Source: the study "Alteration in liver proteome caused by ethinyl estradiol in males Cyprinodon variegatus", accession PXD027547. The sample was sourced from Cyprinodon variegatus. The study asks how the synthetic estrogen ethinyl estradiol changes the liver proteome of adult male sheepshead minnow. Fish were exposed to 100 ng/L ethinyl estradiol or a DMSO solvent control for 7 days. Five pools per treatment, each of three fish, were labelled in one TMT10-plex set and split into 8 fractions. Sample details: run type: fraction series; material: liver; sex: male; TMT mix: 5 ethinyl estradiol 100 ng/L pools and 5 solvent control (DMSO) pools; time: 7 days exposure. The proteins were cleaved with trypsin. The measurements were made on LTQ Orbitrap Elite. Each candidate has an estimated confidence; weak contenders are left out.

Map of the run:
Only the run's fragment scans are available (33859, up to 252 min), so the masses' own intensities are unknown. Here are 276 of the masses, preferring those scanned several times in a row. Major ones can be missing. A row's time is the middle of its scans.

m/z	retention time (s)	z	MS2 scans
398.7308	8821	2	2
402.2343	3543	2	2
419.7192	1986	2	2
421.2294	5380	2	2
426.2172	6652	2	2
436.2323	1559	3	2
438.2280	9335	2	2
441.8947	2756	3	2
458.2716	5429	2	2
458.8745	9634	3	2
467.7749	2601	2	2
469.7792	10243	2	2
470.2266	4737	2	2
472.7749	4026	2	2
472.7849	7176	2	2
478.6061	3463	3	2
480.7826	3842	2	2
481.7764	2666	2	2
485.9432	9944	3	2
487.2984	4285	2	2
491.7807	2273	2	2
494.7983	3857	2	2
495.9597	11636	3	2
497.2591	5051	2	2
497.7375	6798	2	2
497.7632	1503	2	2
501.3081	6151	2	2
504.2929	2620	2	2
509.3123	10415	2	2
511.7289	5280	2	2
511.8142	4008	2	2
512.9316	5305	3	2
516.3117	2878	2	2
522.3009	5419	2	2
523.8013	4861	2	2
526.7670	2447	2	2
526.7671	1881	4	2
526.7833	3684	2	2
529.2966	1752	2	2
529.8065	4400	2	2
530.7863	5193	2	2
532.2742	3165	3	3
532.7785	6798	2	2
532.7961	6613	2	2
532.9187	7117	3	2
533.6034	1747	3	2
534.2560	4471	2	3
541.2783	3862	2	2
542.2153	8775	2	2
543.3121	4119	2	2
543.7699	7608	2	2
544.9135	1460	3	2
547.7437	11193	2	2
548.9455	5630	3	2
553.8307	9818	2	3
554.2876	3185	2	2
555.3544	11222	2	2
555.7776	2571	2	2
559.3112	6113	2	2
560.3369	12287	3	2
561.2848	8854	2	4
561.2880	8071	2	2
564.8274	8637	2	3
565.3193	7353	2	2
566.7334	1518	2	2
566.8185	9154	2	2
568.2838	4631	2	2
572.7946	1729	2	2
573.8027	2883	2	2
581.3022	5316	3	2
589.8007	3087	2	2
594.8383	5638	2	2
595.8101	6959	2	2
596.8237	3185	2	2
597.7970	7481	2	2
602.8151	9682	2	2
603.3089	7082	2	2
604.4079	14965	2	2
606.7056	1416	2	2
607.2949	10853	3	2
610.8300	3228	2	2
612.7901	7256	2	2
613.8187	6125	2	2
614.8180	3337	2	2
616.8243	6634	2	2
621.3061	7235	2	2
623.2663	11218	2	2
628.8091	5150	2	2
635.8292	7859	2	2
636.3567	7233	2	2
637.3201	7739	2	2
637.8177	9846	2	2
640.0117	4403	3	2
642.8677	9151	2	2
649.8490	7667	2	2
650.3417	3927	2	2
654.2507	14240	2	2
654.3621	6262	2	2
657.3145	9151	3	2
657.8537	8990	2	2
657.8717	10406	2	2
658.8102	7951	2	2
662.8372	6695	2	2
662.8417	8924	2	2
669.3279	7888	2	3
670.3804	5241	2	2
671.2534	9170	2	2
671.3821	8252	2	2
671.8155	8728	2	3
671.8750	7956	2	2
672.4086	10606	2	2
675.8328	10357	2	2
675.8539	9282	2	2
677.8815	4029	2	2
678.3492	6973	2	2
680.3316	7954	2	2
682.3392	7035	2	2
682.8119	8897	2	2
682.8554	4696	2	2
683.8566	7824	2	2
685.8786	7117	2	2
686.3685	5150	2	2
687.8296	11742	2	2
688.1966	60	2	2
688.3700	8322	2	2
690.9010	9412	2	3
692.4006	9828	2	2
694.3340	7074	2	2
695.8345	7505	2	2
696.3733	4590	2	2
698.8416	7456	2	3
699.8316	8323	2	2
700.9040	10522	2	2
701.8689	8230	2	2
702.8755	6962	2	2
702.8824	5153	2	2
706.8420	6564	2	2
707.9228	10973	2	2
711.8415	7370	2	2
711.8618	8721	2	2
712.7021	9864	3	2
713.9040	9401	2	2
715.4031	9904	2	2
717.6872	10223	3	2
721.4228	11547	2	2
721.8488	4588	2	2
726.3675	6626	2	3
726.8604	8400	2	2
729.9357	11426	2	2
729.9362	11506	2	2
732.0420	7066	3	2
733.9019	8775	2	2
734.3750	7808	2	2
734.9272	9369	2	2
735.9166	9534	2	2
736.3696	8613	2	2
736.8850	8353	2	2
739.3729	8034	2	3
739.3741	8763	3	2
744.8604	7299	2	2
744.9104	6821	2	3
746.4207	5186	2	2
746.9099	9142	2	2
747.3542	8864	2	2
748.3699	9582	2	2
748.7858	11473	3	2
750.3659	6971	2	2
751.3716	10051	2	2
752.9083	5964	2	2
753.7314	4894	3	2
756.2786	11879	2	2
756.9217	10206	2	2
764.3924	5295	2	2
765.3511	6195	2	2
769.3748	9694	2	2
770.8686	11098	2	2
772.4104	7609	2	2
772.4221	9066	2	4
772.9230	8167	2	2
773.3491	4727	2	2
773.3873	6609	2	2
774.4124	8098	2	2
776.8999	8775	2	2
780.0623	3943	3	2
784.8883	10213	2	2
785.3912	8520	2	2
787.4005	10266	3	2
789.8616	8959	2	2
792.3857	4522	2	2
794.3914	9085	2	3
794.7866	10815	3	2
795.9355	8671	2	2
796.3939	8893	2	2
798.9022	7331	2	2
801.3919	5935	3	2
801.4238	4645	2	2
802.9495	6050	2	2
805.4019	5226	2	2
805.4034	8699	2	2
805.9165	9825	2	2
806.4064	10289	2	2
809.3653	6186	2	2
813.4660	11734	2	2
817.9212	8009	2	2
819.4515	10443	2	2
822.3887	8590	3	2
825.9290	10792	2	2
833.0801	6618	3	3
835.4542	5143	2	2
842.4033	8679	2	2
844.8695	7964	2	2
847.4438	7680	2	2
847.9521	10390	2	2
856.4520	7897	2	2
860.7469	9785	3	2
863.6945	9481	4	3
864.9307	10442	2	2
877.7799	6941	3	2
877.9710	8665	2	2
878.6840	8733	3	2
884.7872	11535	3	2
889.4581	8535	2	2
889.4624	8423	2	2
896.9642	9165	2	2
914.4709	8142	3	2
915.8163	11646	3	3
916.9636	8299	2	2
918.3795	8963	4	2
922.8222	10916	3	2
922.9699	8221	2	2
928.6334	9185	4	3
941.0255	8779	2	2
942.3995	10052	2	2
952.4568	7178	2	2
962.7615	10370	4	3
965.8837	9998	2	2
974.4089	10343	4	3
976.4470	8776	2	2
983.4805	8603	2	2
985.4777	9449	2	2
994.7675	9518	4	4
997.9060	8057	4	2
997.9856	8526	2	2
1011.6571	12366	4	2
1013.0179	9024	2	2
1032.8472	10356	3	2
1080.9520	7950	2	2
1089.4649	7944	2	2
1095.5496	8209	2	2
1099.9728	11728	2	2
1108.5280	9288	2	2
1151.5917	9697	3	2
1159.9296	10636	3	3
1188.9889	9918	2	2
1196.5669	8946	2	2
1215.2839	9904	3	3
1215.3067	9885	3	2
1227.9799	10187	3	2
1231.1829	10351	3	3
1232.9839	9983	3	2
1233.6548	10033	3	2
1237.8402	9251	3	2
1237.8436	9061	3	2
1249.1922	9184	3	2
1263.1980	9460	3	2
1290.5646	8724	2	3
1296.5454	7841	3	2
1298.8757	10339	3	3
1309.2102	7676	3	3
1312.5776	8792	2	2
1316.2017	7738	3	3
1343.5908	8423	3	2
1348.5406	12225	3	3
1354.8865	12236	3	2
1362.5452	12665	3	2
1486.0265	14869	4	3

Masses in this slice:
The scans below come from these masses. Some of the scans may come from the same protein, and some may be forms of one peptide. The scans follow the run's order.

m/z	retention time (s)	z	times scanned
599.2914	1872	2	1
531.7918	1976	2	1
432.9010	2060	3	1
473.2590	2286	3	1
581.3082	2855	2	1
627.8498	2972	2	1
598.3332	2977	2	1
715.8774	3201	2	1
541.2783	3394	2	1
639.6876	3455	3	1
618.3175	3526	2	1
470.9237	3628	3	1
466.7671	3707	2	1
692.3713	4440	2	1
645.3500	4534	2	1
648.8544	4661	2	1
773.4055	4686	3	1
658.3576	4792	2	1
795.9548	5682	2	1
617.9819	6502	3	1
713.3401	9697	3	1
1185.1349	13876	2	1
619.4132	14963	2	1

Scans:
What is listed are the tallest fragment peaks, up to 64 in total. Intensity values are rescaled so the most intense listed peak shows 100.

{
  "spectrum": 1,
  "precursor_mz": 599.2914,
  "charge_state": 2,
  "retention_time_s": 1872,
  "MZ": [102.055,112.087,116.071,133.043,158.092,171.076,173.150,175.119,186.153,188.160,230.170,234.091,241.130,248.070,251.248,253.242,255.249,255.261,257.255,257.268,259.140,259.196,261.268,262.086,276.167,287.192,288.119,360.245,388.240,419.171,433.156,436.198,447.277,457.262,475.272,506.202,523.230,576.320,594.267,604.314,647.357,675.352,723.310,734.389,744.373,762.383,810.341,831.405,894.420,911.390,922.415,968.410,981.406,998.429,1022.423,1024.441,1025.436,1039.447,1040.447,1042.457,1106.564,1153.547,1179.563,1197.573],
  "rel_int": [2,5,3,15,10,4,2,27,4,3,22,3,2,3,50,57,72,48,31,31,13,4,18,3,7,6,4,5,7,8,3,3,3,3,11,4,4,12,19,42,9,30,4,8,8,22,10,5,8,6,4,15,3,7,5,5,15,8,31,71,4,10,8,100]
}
Likeliest peptide: (tmt)-GTSEASC(cam)TR
P(correct): 99%
Source protein: Stromal cell-derived factor 2 (A0A3Q2DQ68)
Ions assigned: 175.119 (y1), 276.167 (y2), 436.198 (y3), 523.230 (y4), 594.267 (y5), 723.310 (y6), 810.341 (y7), 911.390 (y8), 287.192 (b1), 388.240 (b2), 475.272 (b3), 604.314 (b4), 675.352 (b5), 762.383 (b6), 922.415 (b7), 158.092 (y1-NH3), 259.140 (y2-NH3), 419.171 (y3-NH3), 506.202 (y4-NH3), 457.262 (b3-H2O), 744.373 (b6-H2O), 259.196 (a1), 360.245 (a2), 447.277 (a3), 576.320 (a4), 647.357 (a5), 734.389 (a6), 894.420 (a7), 1197.573 (parent), 288.119 (SEA internal), 102.055 (imm E), 112.087 (imm R-NH3), 133.043 (imm C(cam)), 230.170 (intact tag)

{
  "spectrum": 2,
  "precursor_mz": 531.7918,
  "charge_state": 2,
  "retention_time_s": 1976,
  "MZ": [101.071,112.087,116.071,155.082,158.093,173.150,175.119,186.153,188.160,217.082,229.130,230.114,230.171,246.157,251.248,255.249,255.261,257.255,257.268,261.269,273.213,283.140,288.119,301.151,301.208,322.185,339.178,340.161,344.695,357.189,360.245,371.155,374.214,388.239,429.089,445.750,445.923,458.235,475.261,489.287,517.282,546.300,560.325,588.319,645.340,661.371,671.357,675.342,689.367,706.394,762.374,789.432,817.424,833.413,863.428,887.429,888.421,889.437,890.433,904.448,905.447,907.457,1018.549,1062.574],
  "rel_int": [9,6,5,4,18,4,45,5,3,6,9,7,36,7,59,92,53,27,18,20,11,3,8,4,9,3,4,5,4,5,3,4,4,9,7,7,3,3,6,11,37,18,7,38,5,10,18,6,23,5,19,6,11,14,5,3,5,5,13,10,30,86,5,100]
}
Likeliest peptide: (tmt)-ASEATQAR
P(correct): 99%
Source protein: Alpha-N-acetylglucosaminidase (A0A3Q2FPF7)
Ions assigned: 175.119 (y1), 246.157 (y2), 374.214 (y3), 475.261 (y4), 546.300 (y5), 675.342 (y6), 762.374 (y7), 301.208 (b1), 388.239 (b2), 517.282 (b3), 588.319 (b4), 689.367 (b5), 817.424 (b6), 158.093 (y1-NH3), 229.130 (y2-NH3), 357.189 (y3-NH3), 458.235 (y4-NH3), 671.357 (b5-H2O), 273.213 (a1), 360.245 (a2), 489.287 (a3), 560.325 (a4), 661.371 (a5), 789.432 (a6), 1062.574 (parent), 283.140 (ATQ-H2O internal), 288.119 (SEA internal), 301.151 (ATQ internal), 101.071 (imm Q), 112.087 (imm R-NH3), 230.171 (intact tag)

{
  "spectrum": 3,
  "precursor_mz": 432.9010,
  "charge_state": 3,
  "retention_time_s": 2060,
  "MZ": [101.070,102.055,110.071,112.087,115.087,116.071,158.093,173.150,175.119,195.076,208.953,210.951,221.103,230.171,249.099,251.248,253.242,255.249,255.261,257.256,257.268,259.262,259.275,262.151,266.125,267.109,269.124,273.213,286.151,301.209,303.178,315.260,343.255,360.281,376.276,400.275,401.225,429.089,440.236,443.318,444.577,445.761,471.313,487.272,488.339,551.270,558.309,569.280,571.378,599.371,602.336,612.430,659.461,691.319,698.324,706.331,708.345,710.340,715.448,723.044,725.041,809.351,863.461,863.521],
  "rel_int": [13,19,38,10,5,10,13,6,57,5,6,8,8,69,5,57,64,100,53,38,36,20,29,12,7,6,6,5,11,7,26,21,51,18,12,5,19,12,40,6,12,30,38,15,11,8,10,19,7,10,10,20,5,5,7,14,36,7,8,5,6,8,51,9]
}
Likeliest peptide: (tmt)-LQQEEHQR
P(correct): 99%
Source protein: Kinectin 1 (A0A3Q2DIB4)
Ions assigned: 175.119 (y1), 303.178 (y2), 440.236 (y3), 569.280 (y4), 698.324 (y5), 343.255 (b1), 471.313 (b2), 599.371 (b3), 158.093 (y1-NH3), 286.151 (y2-NH3), 551.270 (y4-H2O), 809.351 (y6-NH3), 315.260 (a1), 443.318 (a2), 571.378 (a3), 101.070 (imm Q), 102.055 (imm E), 110.071 (imm H), 112.087 (imm R-NH3), 230.171 (intact tag)

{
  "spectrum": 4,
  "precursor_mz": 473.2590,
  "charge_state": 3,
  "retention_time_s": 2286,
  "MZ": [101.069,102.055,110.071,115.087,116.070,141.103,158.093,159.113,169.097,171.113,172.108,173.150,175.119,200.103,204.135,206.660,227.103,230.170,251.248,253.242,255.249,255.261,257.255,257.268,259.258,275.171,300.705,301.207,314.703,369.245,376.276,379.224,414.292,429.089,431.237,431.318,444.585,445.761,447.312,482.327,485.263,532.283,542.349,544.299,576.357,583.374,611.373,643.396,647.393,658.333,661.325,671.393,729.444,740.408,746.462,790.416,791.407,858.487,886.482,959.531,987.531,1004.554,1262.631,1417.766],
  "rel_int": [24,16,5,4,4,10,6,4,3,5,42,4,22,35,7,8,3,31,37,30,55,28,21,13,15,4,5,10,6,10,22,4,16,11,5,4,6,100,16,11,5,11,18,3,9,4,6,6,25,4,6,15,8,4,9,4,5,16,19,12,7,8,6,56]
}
Likeliest peptide: (tmt)-RLEEETQQR
P(correct): 90%
Source protein: Golgin B1 (A0A3Q2DDM5)
Ions assigned: 175.119 (y1), 431.237 (y3), 532.283 (y4), 661.325 (y5), 314.703 (b3++), 379.224 (b4++), 886.482 (b5), 987.531 (b6), 158.093 (y1-NH3), 482.327 (b2-NH3), 611.373 (b3-NH3), 740.408 (b4-NH3), 485.263 (b6-H2O++), 858.487 (a5), 959.531 (a6), 1417.766 (parent), 101.069 (imm Q), 102.055 (imm E), 230.170 (intact tag)

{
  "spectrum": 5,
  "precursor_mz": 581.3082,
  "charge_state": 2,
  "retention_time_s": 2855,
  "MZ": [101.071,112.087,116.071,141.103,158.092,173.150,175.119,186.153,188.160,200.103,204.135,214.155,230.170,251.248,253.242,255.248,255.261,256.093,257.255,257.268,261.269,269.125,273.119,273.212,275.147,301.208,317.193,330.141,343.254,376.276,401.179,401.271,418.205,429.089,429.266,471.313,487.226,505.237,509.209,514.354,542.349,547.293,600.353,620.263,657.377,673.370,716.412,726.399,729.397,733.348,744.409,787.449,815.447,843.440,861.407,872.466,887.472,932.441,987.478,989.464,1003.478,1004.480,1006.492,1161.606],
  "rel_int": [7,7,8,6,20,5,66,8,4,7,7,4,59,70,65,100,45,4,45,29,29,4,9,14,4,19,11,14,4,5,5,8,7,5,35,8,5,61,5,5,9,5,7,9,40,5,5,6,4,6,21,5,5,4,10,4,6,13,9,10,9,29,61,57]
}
Likeliest peptide: (tmt)-AQIDSAGDR
P(correct): 99%
Source protein: ATP-binding cassette, sub-family D (ALD), member 2 (A0A3Q2DLC0)
Ions assigned: 175.119 (y1), 418.205 (y4), 505.237 (y5), 620.263 (y6), 733.348 (y7), 861.407 (y8), 301.208 (b1), 429.266 (b2), 542.349 (b3), 657.377 (b4), 744.409 (b5), 815.447 (b6), 872.466 (b7), 158.092 (y1-NH3), 273.119 (y2-NH3), 330.141 (y3-NH3), 401.179 (y4-NH3), 487.226 (y5-H2O), 726.399 (b5-H2O), 273.212 (a1), 401.271 (a2), 514.354 (a3), 716.412 (a5), 787.449 (a6), 1161.606 (parent), 101.071 (imm Q), 112.087 (imm R-NH3), 230.170 (intact tag)

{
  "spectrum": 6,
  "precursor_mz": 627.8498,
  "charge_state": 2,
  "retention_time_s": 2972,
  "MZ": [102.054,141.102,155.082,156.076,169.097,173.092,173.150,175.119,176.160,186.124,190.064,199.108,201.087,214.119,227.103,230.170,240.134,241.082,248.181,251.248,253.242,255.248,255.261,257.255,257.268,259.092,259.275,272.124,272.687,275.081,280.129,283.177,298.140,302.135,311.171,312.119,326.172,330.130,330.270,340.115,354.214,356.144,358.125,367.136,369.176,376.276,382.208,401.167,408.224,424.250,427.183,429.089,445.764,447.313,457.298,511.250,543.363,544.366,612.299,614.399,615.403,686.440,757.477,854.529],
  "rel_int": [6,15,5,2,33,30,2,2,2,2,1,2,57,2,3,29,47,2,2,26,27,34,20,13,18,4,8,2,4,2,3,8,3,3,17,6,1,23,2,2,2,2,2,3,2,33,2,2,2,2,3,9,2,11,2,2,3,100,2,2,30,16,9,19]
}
Likeliest peptide: AEEAPAAAPAK(tmt)
P(correct): 99%
Source protein: H15 domain-containing protein (A0A3Q2DNP9)
Ions assigned: 376.276 (y1), 447.313 (y2), 544.366 (y3), 615.403 (y4), 686.440 (y5), 757.477 (y6), 854.529 (y7), 201.087 (b2), 330.130 (b3), 401.167 (b4), 312.119 (b3-H2O), 173.092 (a2), 302.135 (a3), 141.102 (AP-CO internal), 169.097 (AP internal), 214.119 (AAA internal), 240.134 (APA internal), 241.082 (EE-H2O internal), 259.092 (EE internal), 280.129 (EAP-H2O internal), 298.140 (EAP internal), 311.171 (APAA internal), 369.176 (EAPA internal), 408.224 (PAAAP internal), 427.183 (EEAP internal), 102.054 (imm E), 230.170 (intact tag)

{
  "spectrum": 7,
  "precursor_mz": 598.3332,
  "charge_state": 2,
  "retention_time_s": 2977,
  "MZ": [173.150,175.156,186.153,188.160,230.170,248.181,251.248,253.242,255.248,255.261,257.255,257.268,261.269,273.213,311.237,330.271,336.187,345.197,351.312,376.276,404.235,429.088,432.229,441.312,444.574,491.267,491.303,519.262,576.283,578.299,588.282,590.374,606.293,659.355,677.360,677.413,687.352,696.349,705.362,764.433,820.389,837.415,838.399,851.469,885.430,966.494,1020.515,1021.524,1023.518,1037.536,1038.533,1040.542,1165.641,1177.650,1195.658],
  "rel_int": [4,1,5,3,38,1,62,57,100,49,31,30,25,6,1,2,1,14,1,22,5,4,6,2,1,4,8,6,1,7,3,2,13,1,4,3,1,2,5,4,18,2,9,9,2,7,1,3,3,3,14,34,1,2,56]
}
Likeliest peptide: (tmt)-DSSSVDK(tmt)
P(correct): 99%
Source protein: Heterogeneous nuclear ribonucleoprotein A/B (A0A3Q2G9I3)
Ions assigned: 376.276 (y1), 491.303 (y2), 590.374 (y3), 764.433 (y5), 851.469 (y6), 345.197 (b1), 432.229 (b2), 519.262 (b3), 606.293 (b4), 705.362 (b5), 820.389 (b6), 588.282 (b4-H2O), 687.352 (b5-H2O), 404.235 (a2), 491.267 (a3), 578.299 (a4), 1195.658 (parent), 230.170 (intact tag)

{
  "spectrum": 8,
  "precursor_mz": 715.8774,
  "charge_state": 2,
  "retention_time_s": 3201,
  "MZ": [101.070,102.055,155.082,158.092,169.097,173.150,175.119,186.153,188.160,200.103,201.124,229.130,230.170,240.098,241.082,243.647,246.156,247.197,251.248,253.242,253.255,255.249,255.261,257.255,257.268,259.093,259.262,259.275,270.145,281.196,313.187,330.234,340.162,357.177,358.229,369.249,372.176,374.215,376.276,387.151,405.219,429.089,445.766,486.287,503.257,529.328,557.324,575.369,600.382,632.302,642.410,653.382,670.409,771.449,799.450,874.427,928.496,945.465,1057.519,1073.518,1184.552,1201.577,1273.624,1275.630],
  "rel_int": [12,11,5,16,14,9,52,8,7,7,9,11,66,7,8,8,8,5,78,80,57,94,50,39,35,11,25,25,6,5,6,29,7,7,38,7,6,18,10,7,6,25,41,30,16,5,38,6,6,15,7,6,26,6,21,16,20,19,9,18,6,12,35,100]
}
Likeliest peptide: (tmt)-QQALEEEQAR
P(correct): 99%
Source protein: Si:ch211-200p22.4 (A0A3Q2CSR4)
Ions assigned: 175.119 (y1), 246.156 (y2), 374.215 (y3), 503.257 (y4), 632.302 (y5), 874.427 (y7), 945.465 (y8), 1073.518 (y9), 358.229 (b1), 486.287 (b2), 557.324 (b3), 670.409 (b4), 799.450 (b5), 928.496 (b6), 158.092 (y1-NH3), 229.130 (y2-NH3), 653.382 (b4-NH3), 330.234 (a1), 529.328 (a3), 642.410 (a4), 313.187 (QAL internal), 372.176 (LEE internal), 387.151 (EEQ internal), 101.070 (imm Q), 102.055 (imm E), 230.170 (intact tag)

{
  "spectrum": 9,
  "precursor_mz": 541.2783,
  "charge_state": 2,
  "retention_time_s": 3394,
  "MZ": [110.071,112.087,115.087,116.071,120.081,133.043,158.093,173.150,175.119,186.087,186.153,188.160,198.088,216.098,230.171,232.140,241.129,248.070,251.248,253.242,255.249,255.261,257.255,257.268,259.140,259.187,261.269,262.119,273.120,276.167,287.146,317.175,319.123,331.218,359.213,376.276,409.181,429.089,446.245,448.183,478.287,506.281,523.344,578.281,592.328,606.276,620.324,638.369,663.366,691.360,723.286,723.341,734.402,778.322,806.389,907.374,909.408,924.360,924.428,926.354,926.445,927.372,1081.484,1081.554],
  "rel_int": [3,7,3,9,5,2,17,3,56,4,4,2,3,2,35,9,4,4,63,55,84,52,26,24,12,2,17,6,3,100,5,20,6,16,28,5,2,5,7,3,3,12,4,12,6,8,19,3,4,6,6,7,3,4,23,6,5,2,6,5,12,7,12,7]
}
Likeliest peptide: (tmt)-EFNADTR
P(correct): 80%
Source protein: Si:ch211-200p22.4 (A0A3Q2CSR4), if the peptide is right
Ions assigned: 175.119 (y1), 276.167 (y2), 723.341 (y6), 359.213 (b1), 506.281 (b2), 620.324 (b3), 691.360 (b4), 806.389 (b5), 158.093 (y1-NH3), 259.140 (y2-NH3), 331.218 (a1), 478.287 (a2), 592.328 (a3), 663.366 (a4), 1081.554 (parent), 448.183 (FNAD internal), 112.087 (imm R-NH3), 120.081 (imm F), 230.171 (intact tag)

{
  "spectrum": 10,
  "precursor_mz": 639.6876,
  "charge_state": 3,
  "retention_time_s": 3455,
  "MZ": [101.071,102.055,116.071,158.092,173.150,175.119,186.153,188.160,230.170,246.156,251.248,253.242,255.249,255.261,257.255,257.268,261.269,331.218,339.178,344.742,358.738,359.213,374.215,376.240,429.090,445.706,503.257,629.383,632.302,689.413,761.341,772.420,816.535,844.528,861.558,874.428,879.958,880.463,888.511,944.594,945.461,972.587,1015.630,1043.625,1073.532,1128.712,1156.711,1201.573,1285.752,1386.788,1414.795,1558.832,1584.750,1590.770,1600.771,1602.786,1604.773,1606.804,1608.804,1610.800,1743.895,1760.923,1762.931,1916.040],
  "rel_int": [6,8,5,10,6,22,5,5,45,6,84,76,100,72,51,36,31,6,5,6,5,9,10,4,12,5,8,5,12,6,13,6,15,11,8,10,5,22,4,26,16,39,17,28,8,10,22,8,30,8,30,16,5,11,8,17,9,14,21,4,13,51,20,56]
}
Against scan 8, the neutral mass is about 486.30 Da heavier. The peaks in common include scan 8's y1, y2, y3, y4, y5, y7, y8 and y9. Shifted by that mass: that scan's b1 to 844.528 (b3 here), b2 to 972.587 (b4 here), b3 to 1043.625 (b5 here), b4 to 1156.711 (b6 here), b5 to 1285.752 (b7 here).
Likeliest peptide: (tmt)-EK(tmt)QQALEEEQAR
P(correct): 99%
Source protein: Si:ch211-200p22.4 (A0A3Q2CSR4)
Ions assigned: 175.119 (y1), 246.156 (y2), 374.215 (y3), 503.257 (y4), 632.302 (y5), 761.341 (y6), 874.428 (y7), 945.461 (y8), 1073.532 (y9), 1201.573 (y10), 1558.832 (y11), 359.213 (b1), 358.738 (b2++), 844.528 (b3), 972.587 (b4), 1043.625 (b5), 1156.711 (b6), 1285.752 (b7), 1414.795 (b8), 772.420 (b9++), 158.092 (y1-NH3), 331.218 (a1), 816.535 (a3), 944.594 (a4), 1015.630 (a5), 1128.712 (a6), 101.071 (imm Q), 102.055 (imm E), 230.170 (intact tag)

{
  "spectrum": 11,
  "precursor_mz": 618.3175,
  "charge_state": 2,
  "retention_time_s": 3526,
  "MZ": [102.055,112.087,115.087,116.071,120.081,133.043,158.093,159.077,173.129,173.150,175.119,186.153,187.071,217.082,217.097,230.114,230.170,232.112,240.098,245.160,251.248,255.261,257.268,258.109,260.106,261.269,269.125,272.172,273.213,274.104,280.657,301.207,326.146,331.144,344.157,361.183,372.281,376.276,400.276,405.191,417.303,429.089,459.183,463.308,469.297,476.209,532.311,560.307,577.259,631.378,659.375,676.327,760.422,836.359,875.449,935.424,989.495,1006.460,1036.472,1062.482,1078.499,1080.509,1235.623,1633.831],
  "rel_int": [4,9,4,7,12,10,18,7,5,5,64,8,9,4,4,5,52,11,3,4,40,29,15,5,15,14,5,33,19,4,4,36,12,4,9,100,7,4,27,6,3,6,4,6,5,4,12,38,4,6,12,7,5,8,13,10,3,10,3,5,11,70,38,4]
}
Likeliest peptide: (tmt)-AVC(cam)VTDGER
P(correct): 99%
Source protein: Malic enzyme (A0A3Q2C6D4)
Ions assigned: 175.119 (y1), 361.183 (y3), 476.209 (y4), 577.259 (y5), 676.327 (y6), 836.359 (y7), 935.424 (y8), 301.207 (b1), 400.276 (b2), 560.307 (b3), 659.375 (b4), 760.422 (b5), 875.449 (b6), 158.093 (y1-NH3), 344.157 (y3-NH3), 459.183 (y4-NH3), 273.213 (a1), 372.281 (a2), 532.311 (a3), 631.378 (a4), 1235.623 (parent), 159.077 (GE-CO internal), 187.071 (GE internal), 217.082 (TD internal), 232.112 (VC(cam)-CO internal), 260.106 (VC(cam) internal), 274.104 (TDG internal), 102.055 (imm E), 112.087 (imm R-NH3), 133.043 (imm C(cam)), 230.170 (intact tag)

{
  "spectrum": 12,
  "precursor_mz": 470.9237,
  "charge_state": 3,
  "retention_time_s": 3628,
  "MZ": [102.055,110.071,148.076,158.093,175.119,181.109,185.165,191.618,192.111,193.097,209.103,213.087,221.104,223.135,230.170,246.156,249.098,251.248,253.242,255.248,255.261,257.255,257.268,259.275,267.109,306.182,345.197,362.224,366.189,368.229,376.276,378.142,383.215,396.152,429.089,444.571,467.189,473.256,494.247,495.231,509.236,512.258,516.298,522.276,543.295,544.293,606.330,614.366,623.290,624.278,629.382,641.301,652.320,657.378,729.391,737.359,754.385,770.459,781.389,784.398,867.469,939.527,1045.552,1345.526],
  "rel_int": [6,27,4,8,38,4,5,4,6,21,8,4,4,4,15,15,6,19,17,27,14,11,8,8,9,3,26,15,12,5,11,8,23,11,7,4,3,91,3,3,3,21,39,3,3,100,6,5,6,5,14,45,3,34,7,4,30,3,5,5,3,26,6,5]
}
Likeliest peptide: (tmt)-DQALIEEHAR
P(correct): 99%
Source protein: Actinin, alpha 1 (A0A3Q2EBU3)
Ions assigned: 175.119 (y1), 246.156 (y2), 383.215 (y3), 192.111 (y3++), 512.258 (y4), 641.301 (y5), 754.385 (y6), 867.469 (y7), 345.197 (b1), 473.256 (b2), 544.293 (b3), 657.378 (b4), 770.459 (b5), 158.093 (y1-NH3), 366.189 (y3-NH3), 494.247 (y4-H2O), 495.231 (y4-NH3), 623.290 (y5-H2O), 624.278 (y5-NH3), 737.359 (y6-NH3), 516.298 (a3), 629.382 (a4), 181.109 (HA-CO internal), 209.103 (HA internal), 249.098 (EH-H2O internal), 267.109 (EH internal), 378.142 (EEH-H2O internal), 396.152 (EEH internal), 467.189 (EEHA internal), 509.236 (IEEH internal), 102.055 (imm E), 110.071 (imm H), 230.170 (intact tag)

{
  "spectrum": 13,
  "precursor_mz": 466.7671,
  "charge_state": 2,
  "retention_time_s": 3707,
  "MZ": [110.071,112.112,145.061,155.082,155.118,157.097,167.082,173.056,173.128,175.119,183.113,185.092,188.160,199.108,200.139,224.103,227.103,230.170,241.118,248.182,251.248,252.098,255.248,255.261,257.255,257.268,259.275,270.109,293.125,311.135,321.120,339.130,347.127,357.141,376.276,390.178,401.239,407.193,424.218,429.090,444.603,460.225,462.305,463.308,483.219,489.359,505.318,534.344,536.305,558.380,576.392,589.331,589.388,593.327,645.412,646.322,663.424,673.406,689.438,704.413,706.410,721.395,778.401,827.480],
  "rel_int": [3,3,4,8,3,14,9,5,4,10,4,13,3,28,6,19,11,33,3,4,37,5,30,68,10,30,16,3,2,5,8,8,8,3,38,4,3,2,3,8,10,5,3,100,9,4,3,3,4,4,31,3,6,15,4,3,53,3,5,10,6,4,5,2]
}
Likeliest peptide: DGPSLSK(tmt)
P(correct): 95%
Source protein: H15 domain-containing protein (A0A3Q2DNP9)
Ions assigned: 376.276 (y1), 463.308 (y2), 576.392 (y3), 663.424 (y4), 173.056 (b2), 270.109 (b3), 357.141 (b4), 558.380 (y3-H2O), 645.412 (y4-H2O), 252.098 (b3-H2O), 339.130 (b4-H2O), 145.061 (a2), 230.170 (intact tag)

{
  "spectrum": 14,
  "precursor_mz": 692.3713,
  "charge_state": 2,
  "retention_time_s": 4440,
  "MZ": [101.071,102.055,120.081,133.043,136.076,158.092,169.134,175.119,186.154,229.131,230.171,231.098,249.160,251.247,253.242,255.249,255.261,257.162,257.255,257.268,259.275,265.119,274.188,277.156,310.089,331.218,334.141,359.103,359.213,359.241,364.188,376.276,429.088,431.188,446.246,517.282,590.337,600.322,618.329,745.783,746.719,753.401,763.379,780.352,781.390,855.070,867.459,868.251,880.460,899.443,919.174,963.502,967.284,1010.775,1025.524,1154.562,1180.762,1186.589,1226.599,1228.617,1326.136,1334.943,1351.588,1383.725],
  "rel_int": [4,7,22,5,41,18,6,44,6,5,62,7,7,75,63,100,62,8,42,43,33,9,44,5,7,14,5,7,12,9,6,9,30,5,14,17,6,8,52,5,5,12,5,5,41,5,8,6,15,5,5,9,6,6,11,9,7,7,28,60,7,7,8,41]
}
Likeliest peptide: (tmt)-ESATYVTEVR
P(correct): 99%
Source protein: Kinectin 1 (A0A3Q2DIB4)
Ions assigned: 175.119 (y1), 274.188 (y2), 867.459 (y7), 1025.524 (y9), 359.213 (b1), 446.246 (b2), 517.282 (b3), 618.329 (b4), 781.390 (b5), 880.460 (b6), 158.092 (y1-NH3), 257.162 (y2-NH3), 600.322 (b4-H2O), 763.379 (b5-H2O), 963.502 (b7-H2O), 331.218 (a1), 590.337 (a4), 753.401 (a5), 1383.725 (parent), 364.188 (TYV internal), 102.055 (imm E), 136.076 (imm Y), 230.171 (intact tag)

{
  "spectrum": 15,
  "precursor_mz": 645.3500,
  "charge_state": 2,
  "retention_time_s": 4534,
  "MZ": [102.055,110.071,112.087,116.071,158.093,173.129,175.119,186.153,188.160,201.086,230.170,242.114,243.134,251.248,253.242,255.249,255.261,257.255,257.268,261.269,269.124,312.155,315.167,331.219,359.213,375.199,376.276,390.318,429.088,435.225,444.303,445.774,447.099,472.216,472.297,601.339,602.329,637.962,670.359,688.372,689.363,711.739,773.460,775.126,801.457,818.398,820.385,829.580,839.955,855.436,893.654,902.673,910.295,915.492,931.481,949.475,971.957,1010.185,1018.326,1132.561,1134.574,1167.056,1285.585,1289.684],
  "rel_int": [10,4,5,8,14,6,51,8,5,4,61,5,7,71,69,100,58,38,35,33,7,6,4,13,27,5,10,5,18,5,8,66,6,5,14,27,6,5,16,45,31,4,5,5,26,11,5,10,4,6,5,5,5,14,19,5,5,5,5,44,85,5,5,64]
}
Likeliest peptide: (tmt)-EIESLNAER
P(correct): 99%
Source protein: Golgin B1 (A0A3Q2DDM5)
Ions assigned: 175.119 (y1), 375.199 (y3), 602.329 (y5), 689.363 (y6), 818.398 (y7), 931.481 (y8), 359.213 (b1), 472.297 (b2), 601.339 (b3), 688.372 (b4), 801.457 (b5), 915.492 (b6), 158.093 (y1-NH3), 472.216 (y4-NH3), 670.359 (b4-H2O), 331.219 (a1), 444.303 (a2), 773.460 (a5), 1289.684 (parent), 315.167 (SLN internal), 102.055 (imm E), 112.087 (imm R-NH3), 230.170 (intact tag)

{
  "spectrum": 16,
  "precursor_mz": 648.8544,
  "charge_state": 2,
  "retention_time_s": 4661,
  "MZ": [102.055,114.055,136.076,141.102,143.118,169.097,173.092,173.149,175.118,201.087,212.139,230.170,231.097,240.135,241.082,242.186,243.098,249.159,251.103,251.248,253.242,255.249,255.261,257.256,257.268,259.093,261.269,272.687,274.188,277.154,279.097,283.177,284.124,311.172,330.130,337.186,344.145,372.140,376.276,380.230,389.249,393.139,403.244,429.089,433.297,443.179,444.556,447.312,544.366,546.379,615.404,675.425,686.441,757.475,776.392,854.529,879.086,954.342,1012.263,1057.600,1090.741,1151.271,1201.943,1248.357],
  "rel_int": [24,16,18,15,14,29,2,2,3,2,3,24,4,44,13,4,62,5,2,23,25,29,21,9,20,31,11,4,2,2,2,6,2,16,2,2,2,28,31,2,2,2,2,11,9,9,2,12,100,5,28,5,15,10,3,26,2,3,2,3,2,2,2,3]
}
Relative to scan 6, this peptide measures about 42.01 Da heavier. Recurring here: that scan's y1, y2, y3, y4, y5, y6 and y7. Moved by the same mass: that scan's b2 to 243.098, b3 to 372.140, b4 to 443.179.
Likeliest peptide: (ac)-AEEAPAAAPAK(tmt)
P(correct): 99%
Source protein: H15 domain-containing protein (A0A3Q2DNP9)
Ions assigned: 376.276 (y1), 447.312 (y2), 544.366 (y3), 615.404 (y4), 686.441 (y5), 757.475 (y6), 854.529 (y7), 114.055 (b1), 243.098 (b2), 372.140 (b3), 443.179 (b4), 344.145 (a3), 141.102 (AP-CO internal), 169.097 (AP internal), 173.092 (EA-CO internal), 201.087 (EA internal), 231.097 (EE-CO internal), 240.135 (APA internal), 241.082 (EE-H2O internal), 259.093 (EE internal), 311.172 (APAA internal), 330.130 (EEA internal), 102.055 (imm E), 230.170 (intact tag)

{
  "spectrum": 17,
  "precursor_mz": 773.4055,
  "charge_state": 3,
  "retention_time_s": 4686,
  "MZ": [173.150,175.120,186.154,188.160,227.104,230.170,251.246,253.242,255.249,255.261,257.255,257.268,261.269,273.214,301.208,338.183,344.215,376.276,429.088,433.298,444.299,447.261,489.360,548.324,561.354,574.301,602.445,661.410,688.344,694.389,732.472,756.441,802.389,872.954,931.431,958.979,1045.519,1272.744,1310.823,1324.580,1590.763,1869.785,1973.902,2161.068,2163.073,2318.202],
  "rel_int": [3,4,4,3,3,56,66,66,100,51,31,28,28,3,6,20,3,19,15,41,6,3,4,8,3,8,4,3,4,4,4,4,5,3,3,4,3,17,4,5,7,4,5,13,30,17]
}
Likeliest peptide: (tmt)-ATGDGGGGEDNVGDREIIK(tmt)
P(correct): 90%
Source protein: Nardilysin a (N-arginine dibasic convertase) (A0A3Q2D5W2)
Ions assigned: 376.276 (y1), 489.360 (y2), 602.445 (y3), 444.299 (y5++), 1272.744 (y9), 694.389 (y10++), 872.954 (y15++), 958.979 (y17++), 301.208 (b1), 574.301 (b4), 688.344 (b6), 802.389 (b8), 931.431 (b9), 273.214 (a1), 2318.202 (parent), 230.170 (intact tag)

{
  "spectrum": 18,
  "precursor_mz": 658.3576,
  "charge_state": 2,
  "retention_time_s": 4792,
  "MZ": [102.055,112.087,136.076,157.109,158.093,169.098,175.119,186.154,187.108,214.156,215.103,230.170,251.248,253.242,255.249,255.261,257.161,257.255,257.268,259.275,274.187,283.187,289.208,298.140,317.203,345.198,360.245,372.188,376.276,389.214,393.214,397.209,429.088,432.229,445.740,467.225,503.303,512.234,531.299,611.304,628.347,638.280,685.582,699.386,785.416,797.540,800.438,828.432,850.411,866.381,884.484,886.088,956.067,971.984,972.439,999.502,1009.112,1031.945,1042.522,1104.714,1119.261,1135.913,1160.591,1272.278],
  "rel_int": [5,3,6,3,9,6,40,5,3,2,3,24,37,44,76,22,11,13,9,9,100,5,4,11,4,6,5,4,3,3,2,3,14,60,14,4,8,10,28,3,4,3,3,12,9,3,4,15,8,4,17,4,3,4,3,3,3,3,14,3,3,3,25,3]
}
Likeliest peptide: (tmt)-SDVPAEVDVR
P(correct): 99%
Source protein: Phosphatidylcholine-sterol acyltransferase (A0A3Q2DB52)
Ions assigned: 175.119 (y1), 274.187 (y2), 389.214 (y3), 785.416 (y7), 393.214 (y7++), 884.484 (y8), 999.502 (y9), 317.203 (b1), 432.229 (b2), 531.299 (b3), 628.347 (b4), 699.386 (b5), 828.432 (b6), 1042.522 (b8), 157.109 (y1-H2O), 158.093 (y1-NH3), 257.161 (y2-NH3), 372.188 (y3-NH3), 289.208 (a1), 503.303 (a3), 800.438 (a6), 169.098 (PA internal), 187.108 (DV-CO internal), 215.103 (DV internal), 298.140 (PAE internal), 397.209 (VPAE internal), 512.234 (PAEVD internal), 611.304 (PAEVDV internal), 102.055 (imm E), 112.087 (imm R-NH3), 230.170 (intact tag)

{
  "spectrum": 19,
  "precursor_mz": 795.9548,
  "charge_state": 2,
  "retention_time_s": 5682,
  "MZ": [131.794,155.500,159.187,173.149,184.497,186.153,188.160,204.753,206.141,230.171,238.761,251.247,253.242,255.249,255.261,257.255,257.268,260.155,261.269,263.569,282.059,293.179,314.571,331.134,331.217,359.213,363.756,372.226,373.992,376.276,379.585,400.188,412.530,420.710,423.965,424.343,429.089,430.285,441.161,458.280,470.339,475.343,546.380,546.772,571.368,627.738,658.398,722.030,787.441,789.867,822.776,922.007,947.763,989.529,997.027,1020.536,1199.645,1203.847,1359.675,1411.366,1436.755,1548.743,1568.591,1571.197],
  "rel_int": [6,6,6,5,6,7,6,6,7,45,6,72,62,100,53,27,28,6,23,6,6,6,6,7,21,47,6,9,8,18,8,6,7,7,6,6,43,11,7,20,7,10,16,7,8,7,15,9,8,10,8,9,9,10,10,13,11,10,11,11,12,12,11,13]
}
Likeliest peptide: (tmt)-EVLSEEEAVK(tmt)
P(correct): 95%
Source protein: Serrate RNA effector molecule homolog (Arabidopsis) (A0A3Q2GPA6)
Ions assigned: 376.276 (y1), 475.343 (y2), 546.380 (y3), 1020.536 (y7), 359.213 (b1), 458.280 (b2), 571.368 (b3), 658.398 (b4), 787.441 (b5), 331.217 (a1), 430.285 (a2), 230.171 (intact tag)

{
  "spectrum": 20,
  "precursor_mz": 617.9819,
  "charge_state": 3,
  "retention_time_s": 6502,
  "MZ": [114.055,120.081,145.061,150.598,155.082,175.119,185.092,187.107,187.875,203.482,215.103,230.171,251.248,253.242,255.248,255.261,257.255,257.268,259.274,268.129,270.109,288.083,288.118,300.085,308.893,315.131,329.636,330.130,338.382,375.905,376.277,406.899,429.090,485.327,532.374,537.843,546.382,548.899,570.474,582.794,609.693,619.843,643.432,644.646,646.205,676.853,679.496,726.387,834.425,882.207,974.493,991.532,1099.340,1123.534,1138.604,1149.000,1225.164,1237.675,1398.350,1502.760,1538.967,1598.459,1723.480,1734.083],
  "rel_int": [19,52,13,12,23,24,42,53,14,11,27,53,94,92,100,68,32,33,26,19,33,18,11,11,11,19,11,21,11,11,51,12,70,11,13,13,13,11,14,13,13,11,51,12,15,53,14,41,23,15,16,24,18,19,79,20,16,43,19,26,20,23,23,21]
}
Likeliest peptide: (ac)-AATDVDVFSNEEK(tmt)R
P(correct): 99%
Source protein: Septin (A0A3Q2FIB7)
Ions assigned: 175.119 (y1), 532.374 (y2), 991.532 (y6), 1138.604 (y7), 1237.675 (y8), 676.853 (y9++), 726.387 (y10++), 834.425 (y12++), 114.055 (b1), 185.092 (b2), 268.129 (b3-H2O), 270.109 (ATD-H2O internal), 288.118 (ATD internal), 330.130 (DVD internal), 120.081 (imm F), 230.171 (intact tag)

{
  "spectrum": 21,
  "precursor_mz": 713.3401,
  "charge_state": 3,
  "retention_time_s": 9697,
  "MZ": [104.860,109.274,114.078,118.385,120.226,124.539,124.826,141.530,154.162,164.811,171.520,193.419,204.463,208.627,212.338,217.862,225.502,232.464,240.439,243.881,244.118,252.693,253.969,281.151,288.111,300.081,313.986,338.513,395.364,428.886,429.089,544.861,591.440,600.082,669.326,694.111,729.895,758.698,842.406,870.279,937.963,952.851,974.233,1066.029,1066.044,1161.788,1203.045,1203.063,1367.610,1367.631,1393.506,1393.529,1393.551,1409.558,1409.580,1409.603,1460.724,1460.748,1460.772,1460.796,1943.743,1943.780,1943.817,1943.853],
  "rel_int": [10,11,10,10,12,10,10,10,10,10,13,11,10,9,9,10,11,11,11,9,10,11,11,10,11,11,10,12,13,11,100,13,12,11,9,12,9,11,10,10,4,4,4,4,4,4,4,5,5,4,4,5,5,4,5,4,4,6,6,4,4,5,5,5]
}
Likeliest peptide: unknown

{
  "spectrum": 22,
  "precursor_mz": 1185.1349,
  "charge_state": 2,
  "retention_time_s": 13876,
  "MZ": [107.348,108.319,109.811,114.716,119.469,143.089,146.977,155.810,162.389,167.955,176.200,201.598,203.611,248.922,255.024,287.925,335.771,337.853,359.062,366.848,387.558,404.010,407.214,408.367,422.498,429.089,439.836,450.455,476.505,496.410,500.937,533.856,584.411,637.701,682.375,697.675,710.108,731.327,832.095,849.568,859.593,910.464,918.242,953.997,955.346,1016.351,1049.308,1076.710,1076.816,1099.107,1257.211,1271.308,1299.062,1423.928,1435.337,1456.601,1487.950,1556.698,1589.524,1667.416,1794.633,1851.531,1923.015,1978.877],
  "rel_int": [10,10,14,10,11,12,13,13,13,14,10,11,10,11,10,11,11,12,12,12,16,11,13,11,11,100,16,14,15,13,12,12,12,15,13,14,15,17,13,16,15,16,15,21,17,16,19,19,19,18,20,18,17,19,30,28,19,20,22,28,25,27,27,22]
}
Likeliest peptide: unidentified

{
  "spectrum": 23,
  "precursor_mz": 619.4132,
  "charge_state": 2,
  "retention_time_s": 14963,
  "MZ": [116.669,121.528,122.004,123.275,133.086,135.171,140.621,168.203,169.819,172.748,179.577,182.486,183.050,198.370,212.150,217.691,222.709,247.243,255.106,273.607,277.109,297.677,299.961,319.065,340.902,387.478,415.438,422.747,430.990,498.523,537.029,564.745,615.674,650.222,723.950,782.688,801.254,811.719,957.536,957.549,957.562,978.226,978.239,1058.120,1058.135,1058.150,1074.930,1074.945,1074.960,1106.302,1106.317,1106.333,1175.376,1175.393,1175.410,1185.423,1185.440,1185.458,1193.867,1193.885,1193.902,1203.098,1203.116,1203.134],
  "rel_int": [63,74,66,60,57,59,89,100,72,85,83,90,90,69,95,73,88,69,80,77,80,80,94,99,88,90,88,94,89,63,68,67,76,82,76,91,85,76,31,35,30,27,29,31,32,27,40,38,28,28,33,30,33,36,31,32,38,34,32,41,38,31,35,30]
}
Likeliest peptide: unassigned

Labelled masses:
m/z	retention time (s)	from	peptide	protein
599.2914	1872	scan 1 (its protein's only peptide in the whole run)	(tmt)-GTSEASC(cam)TR	Stromal cell-derived factor 2 (A0A3Q2DQ68) (rests on one peptide)
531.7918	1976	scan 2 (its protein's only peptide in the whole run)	(tmt)-ASEATQAR	Alpha-N-acetylglucosaminidase (A0A3Q2FPF7) (rests on one peptide)
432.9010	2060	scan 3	(tmt)-LQQEEHQR	Kinectin 1 (A0A3Q2DIB4)
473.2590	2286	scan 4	(tmt)-RLEEETQQR	Golgin B1 (A0A3Q2DDM5)
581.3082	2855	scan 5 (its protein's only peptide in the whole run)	(tmt)-AQIDSAGDR	ATP-binding cassette, sub-family D (ALD), member 2 (A0A3Q2DLC0) (rests on one peptide)
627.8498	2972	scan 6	AEEAPAAAPAK(tmt)	H15 domain-containing protein (A0A3Q2DNP9)
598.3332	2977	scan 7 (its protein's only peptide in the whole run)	(tmt)-DSSSVDK(tmt)	Heterogeneous nuclear ribonucleoprotein A/B (A0A3Q2G9I3) (rests on one peptide)
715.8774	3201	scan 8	(tmt)-QQALEEEQAR	Si:ch211-200p22.4 (A0A3Q2CSR4)
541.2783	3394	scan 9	(tmt)-EFNADTR (uncertain)	Si:ch211-200p22.4 (A0A3Q2CSR4), if the peptide is right
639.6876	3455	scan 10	(tmt)-EK(tmt)QQALEEEQAR	Si:ch211-200p22.4 (A0A3Q2CSR4)
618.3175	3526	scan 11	(tmt)-AVC(cam)VTDGER	Malic enzyme (A0A3Q2C6D4)
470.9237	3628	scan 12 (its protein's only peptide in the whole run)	(tmt)-DQALIEEHAR	Actinin, alpha 1 (A0A3Q2EBU3) (rests on one peptide)
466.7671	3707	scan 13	DGPSLSK(tmt)	H15 domain-containing protein (A0A3Q2DNP9)
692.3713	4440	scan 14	(tmt)-ESATYVTEVR	Kinectin 1 (A0A3Q2DIB4)
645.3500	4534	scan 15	(tmt)-EIESLNAER	Golgin B1 (A0A3Q2DDM5)
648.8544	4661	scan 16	(ac)-AEEAPAAAPAK(tmt)	H15 domain-containing protein (A0A3Q2DNP9)
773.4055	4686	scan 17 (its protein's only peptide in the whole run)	(tmt)-ATGDGGGGEDNVGDREIIK(tmt)	Nardilysin a (N-arginine dibasic convertase) (A0A3Q2D5W2) (rests on one peptide)
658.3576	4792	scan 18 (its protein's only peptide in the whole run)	(tmt)-SDVPAEVDVR	Phosphatidylcholine-sterol acyltransferase (A0A3Q2DB52) (rests on one peptide)
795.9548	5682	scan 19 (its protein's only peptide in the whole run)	(tmt)-EVLSEEEAVK(tmt)	Serrate RNA effector molecule homolog (Arabidopsis) (A0A3Q2GPA6) (rests on one peptide)
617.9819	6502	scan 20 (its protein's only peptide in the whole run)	(ac)-AATDVDVFSNEEK(tmt)R	Septin (A0A3Q2FIB7) (rests on one peptide)
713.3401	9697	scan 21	no label	-
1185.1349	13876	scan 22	no label	-
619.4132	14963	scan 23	no label	-

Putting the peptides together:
- Scans 3 and 14: 2 peptides of Kinectin 1 (A0A3Q2DIB4). These scans cover residues 417-424 and 886-895 of its 995 residues.
- Scans 4 and 15: 2 peptides of Golgin B1 (A0A3Q2DDM5). These scans cover residues 1693-1701 and 2762-2770 of its 2802 residues.
- Scans 6, 13 and 16: 2 peptides of H15 domain-containing protein (A0A3Q2DNP9). These scans cover residues 2-12 and 29-35 of its 113 residues.
- Scans 8 and 10: 2 peptides of Si:ch211-200p22.4 (A0A3Q2CSR4). These scans cover residues 287-298 of its 546 residues. Scan 9 may belong here too.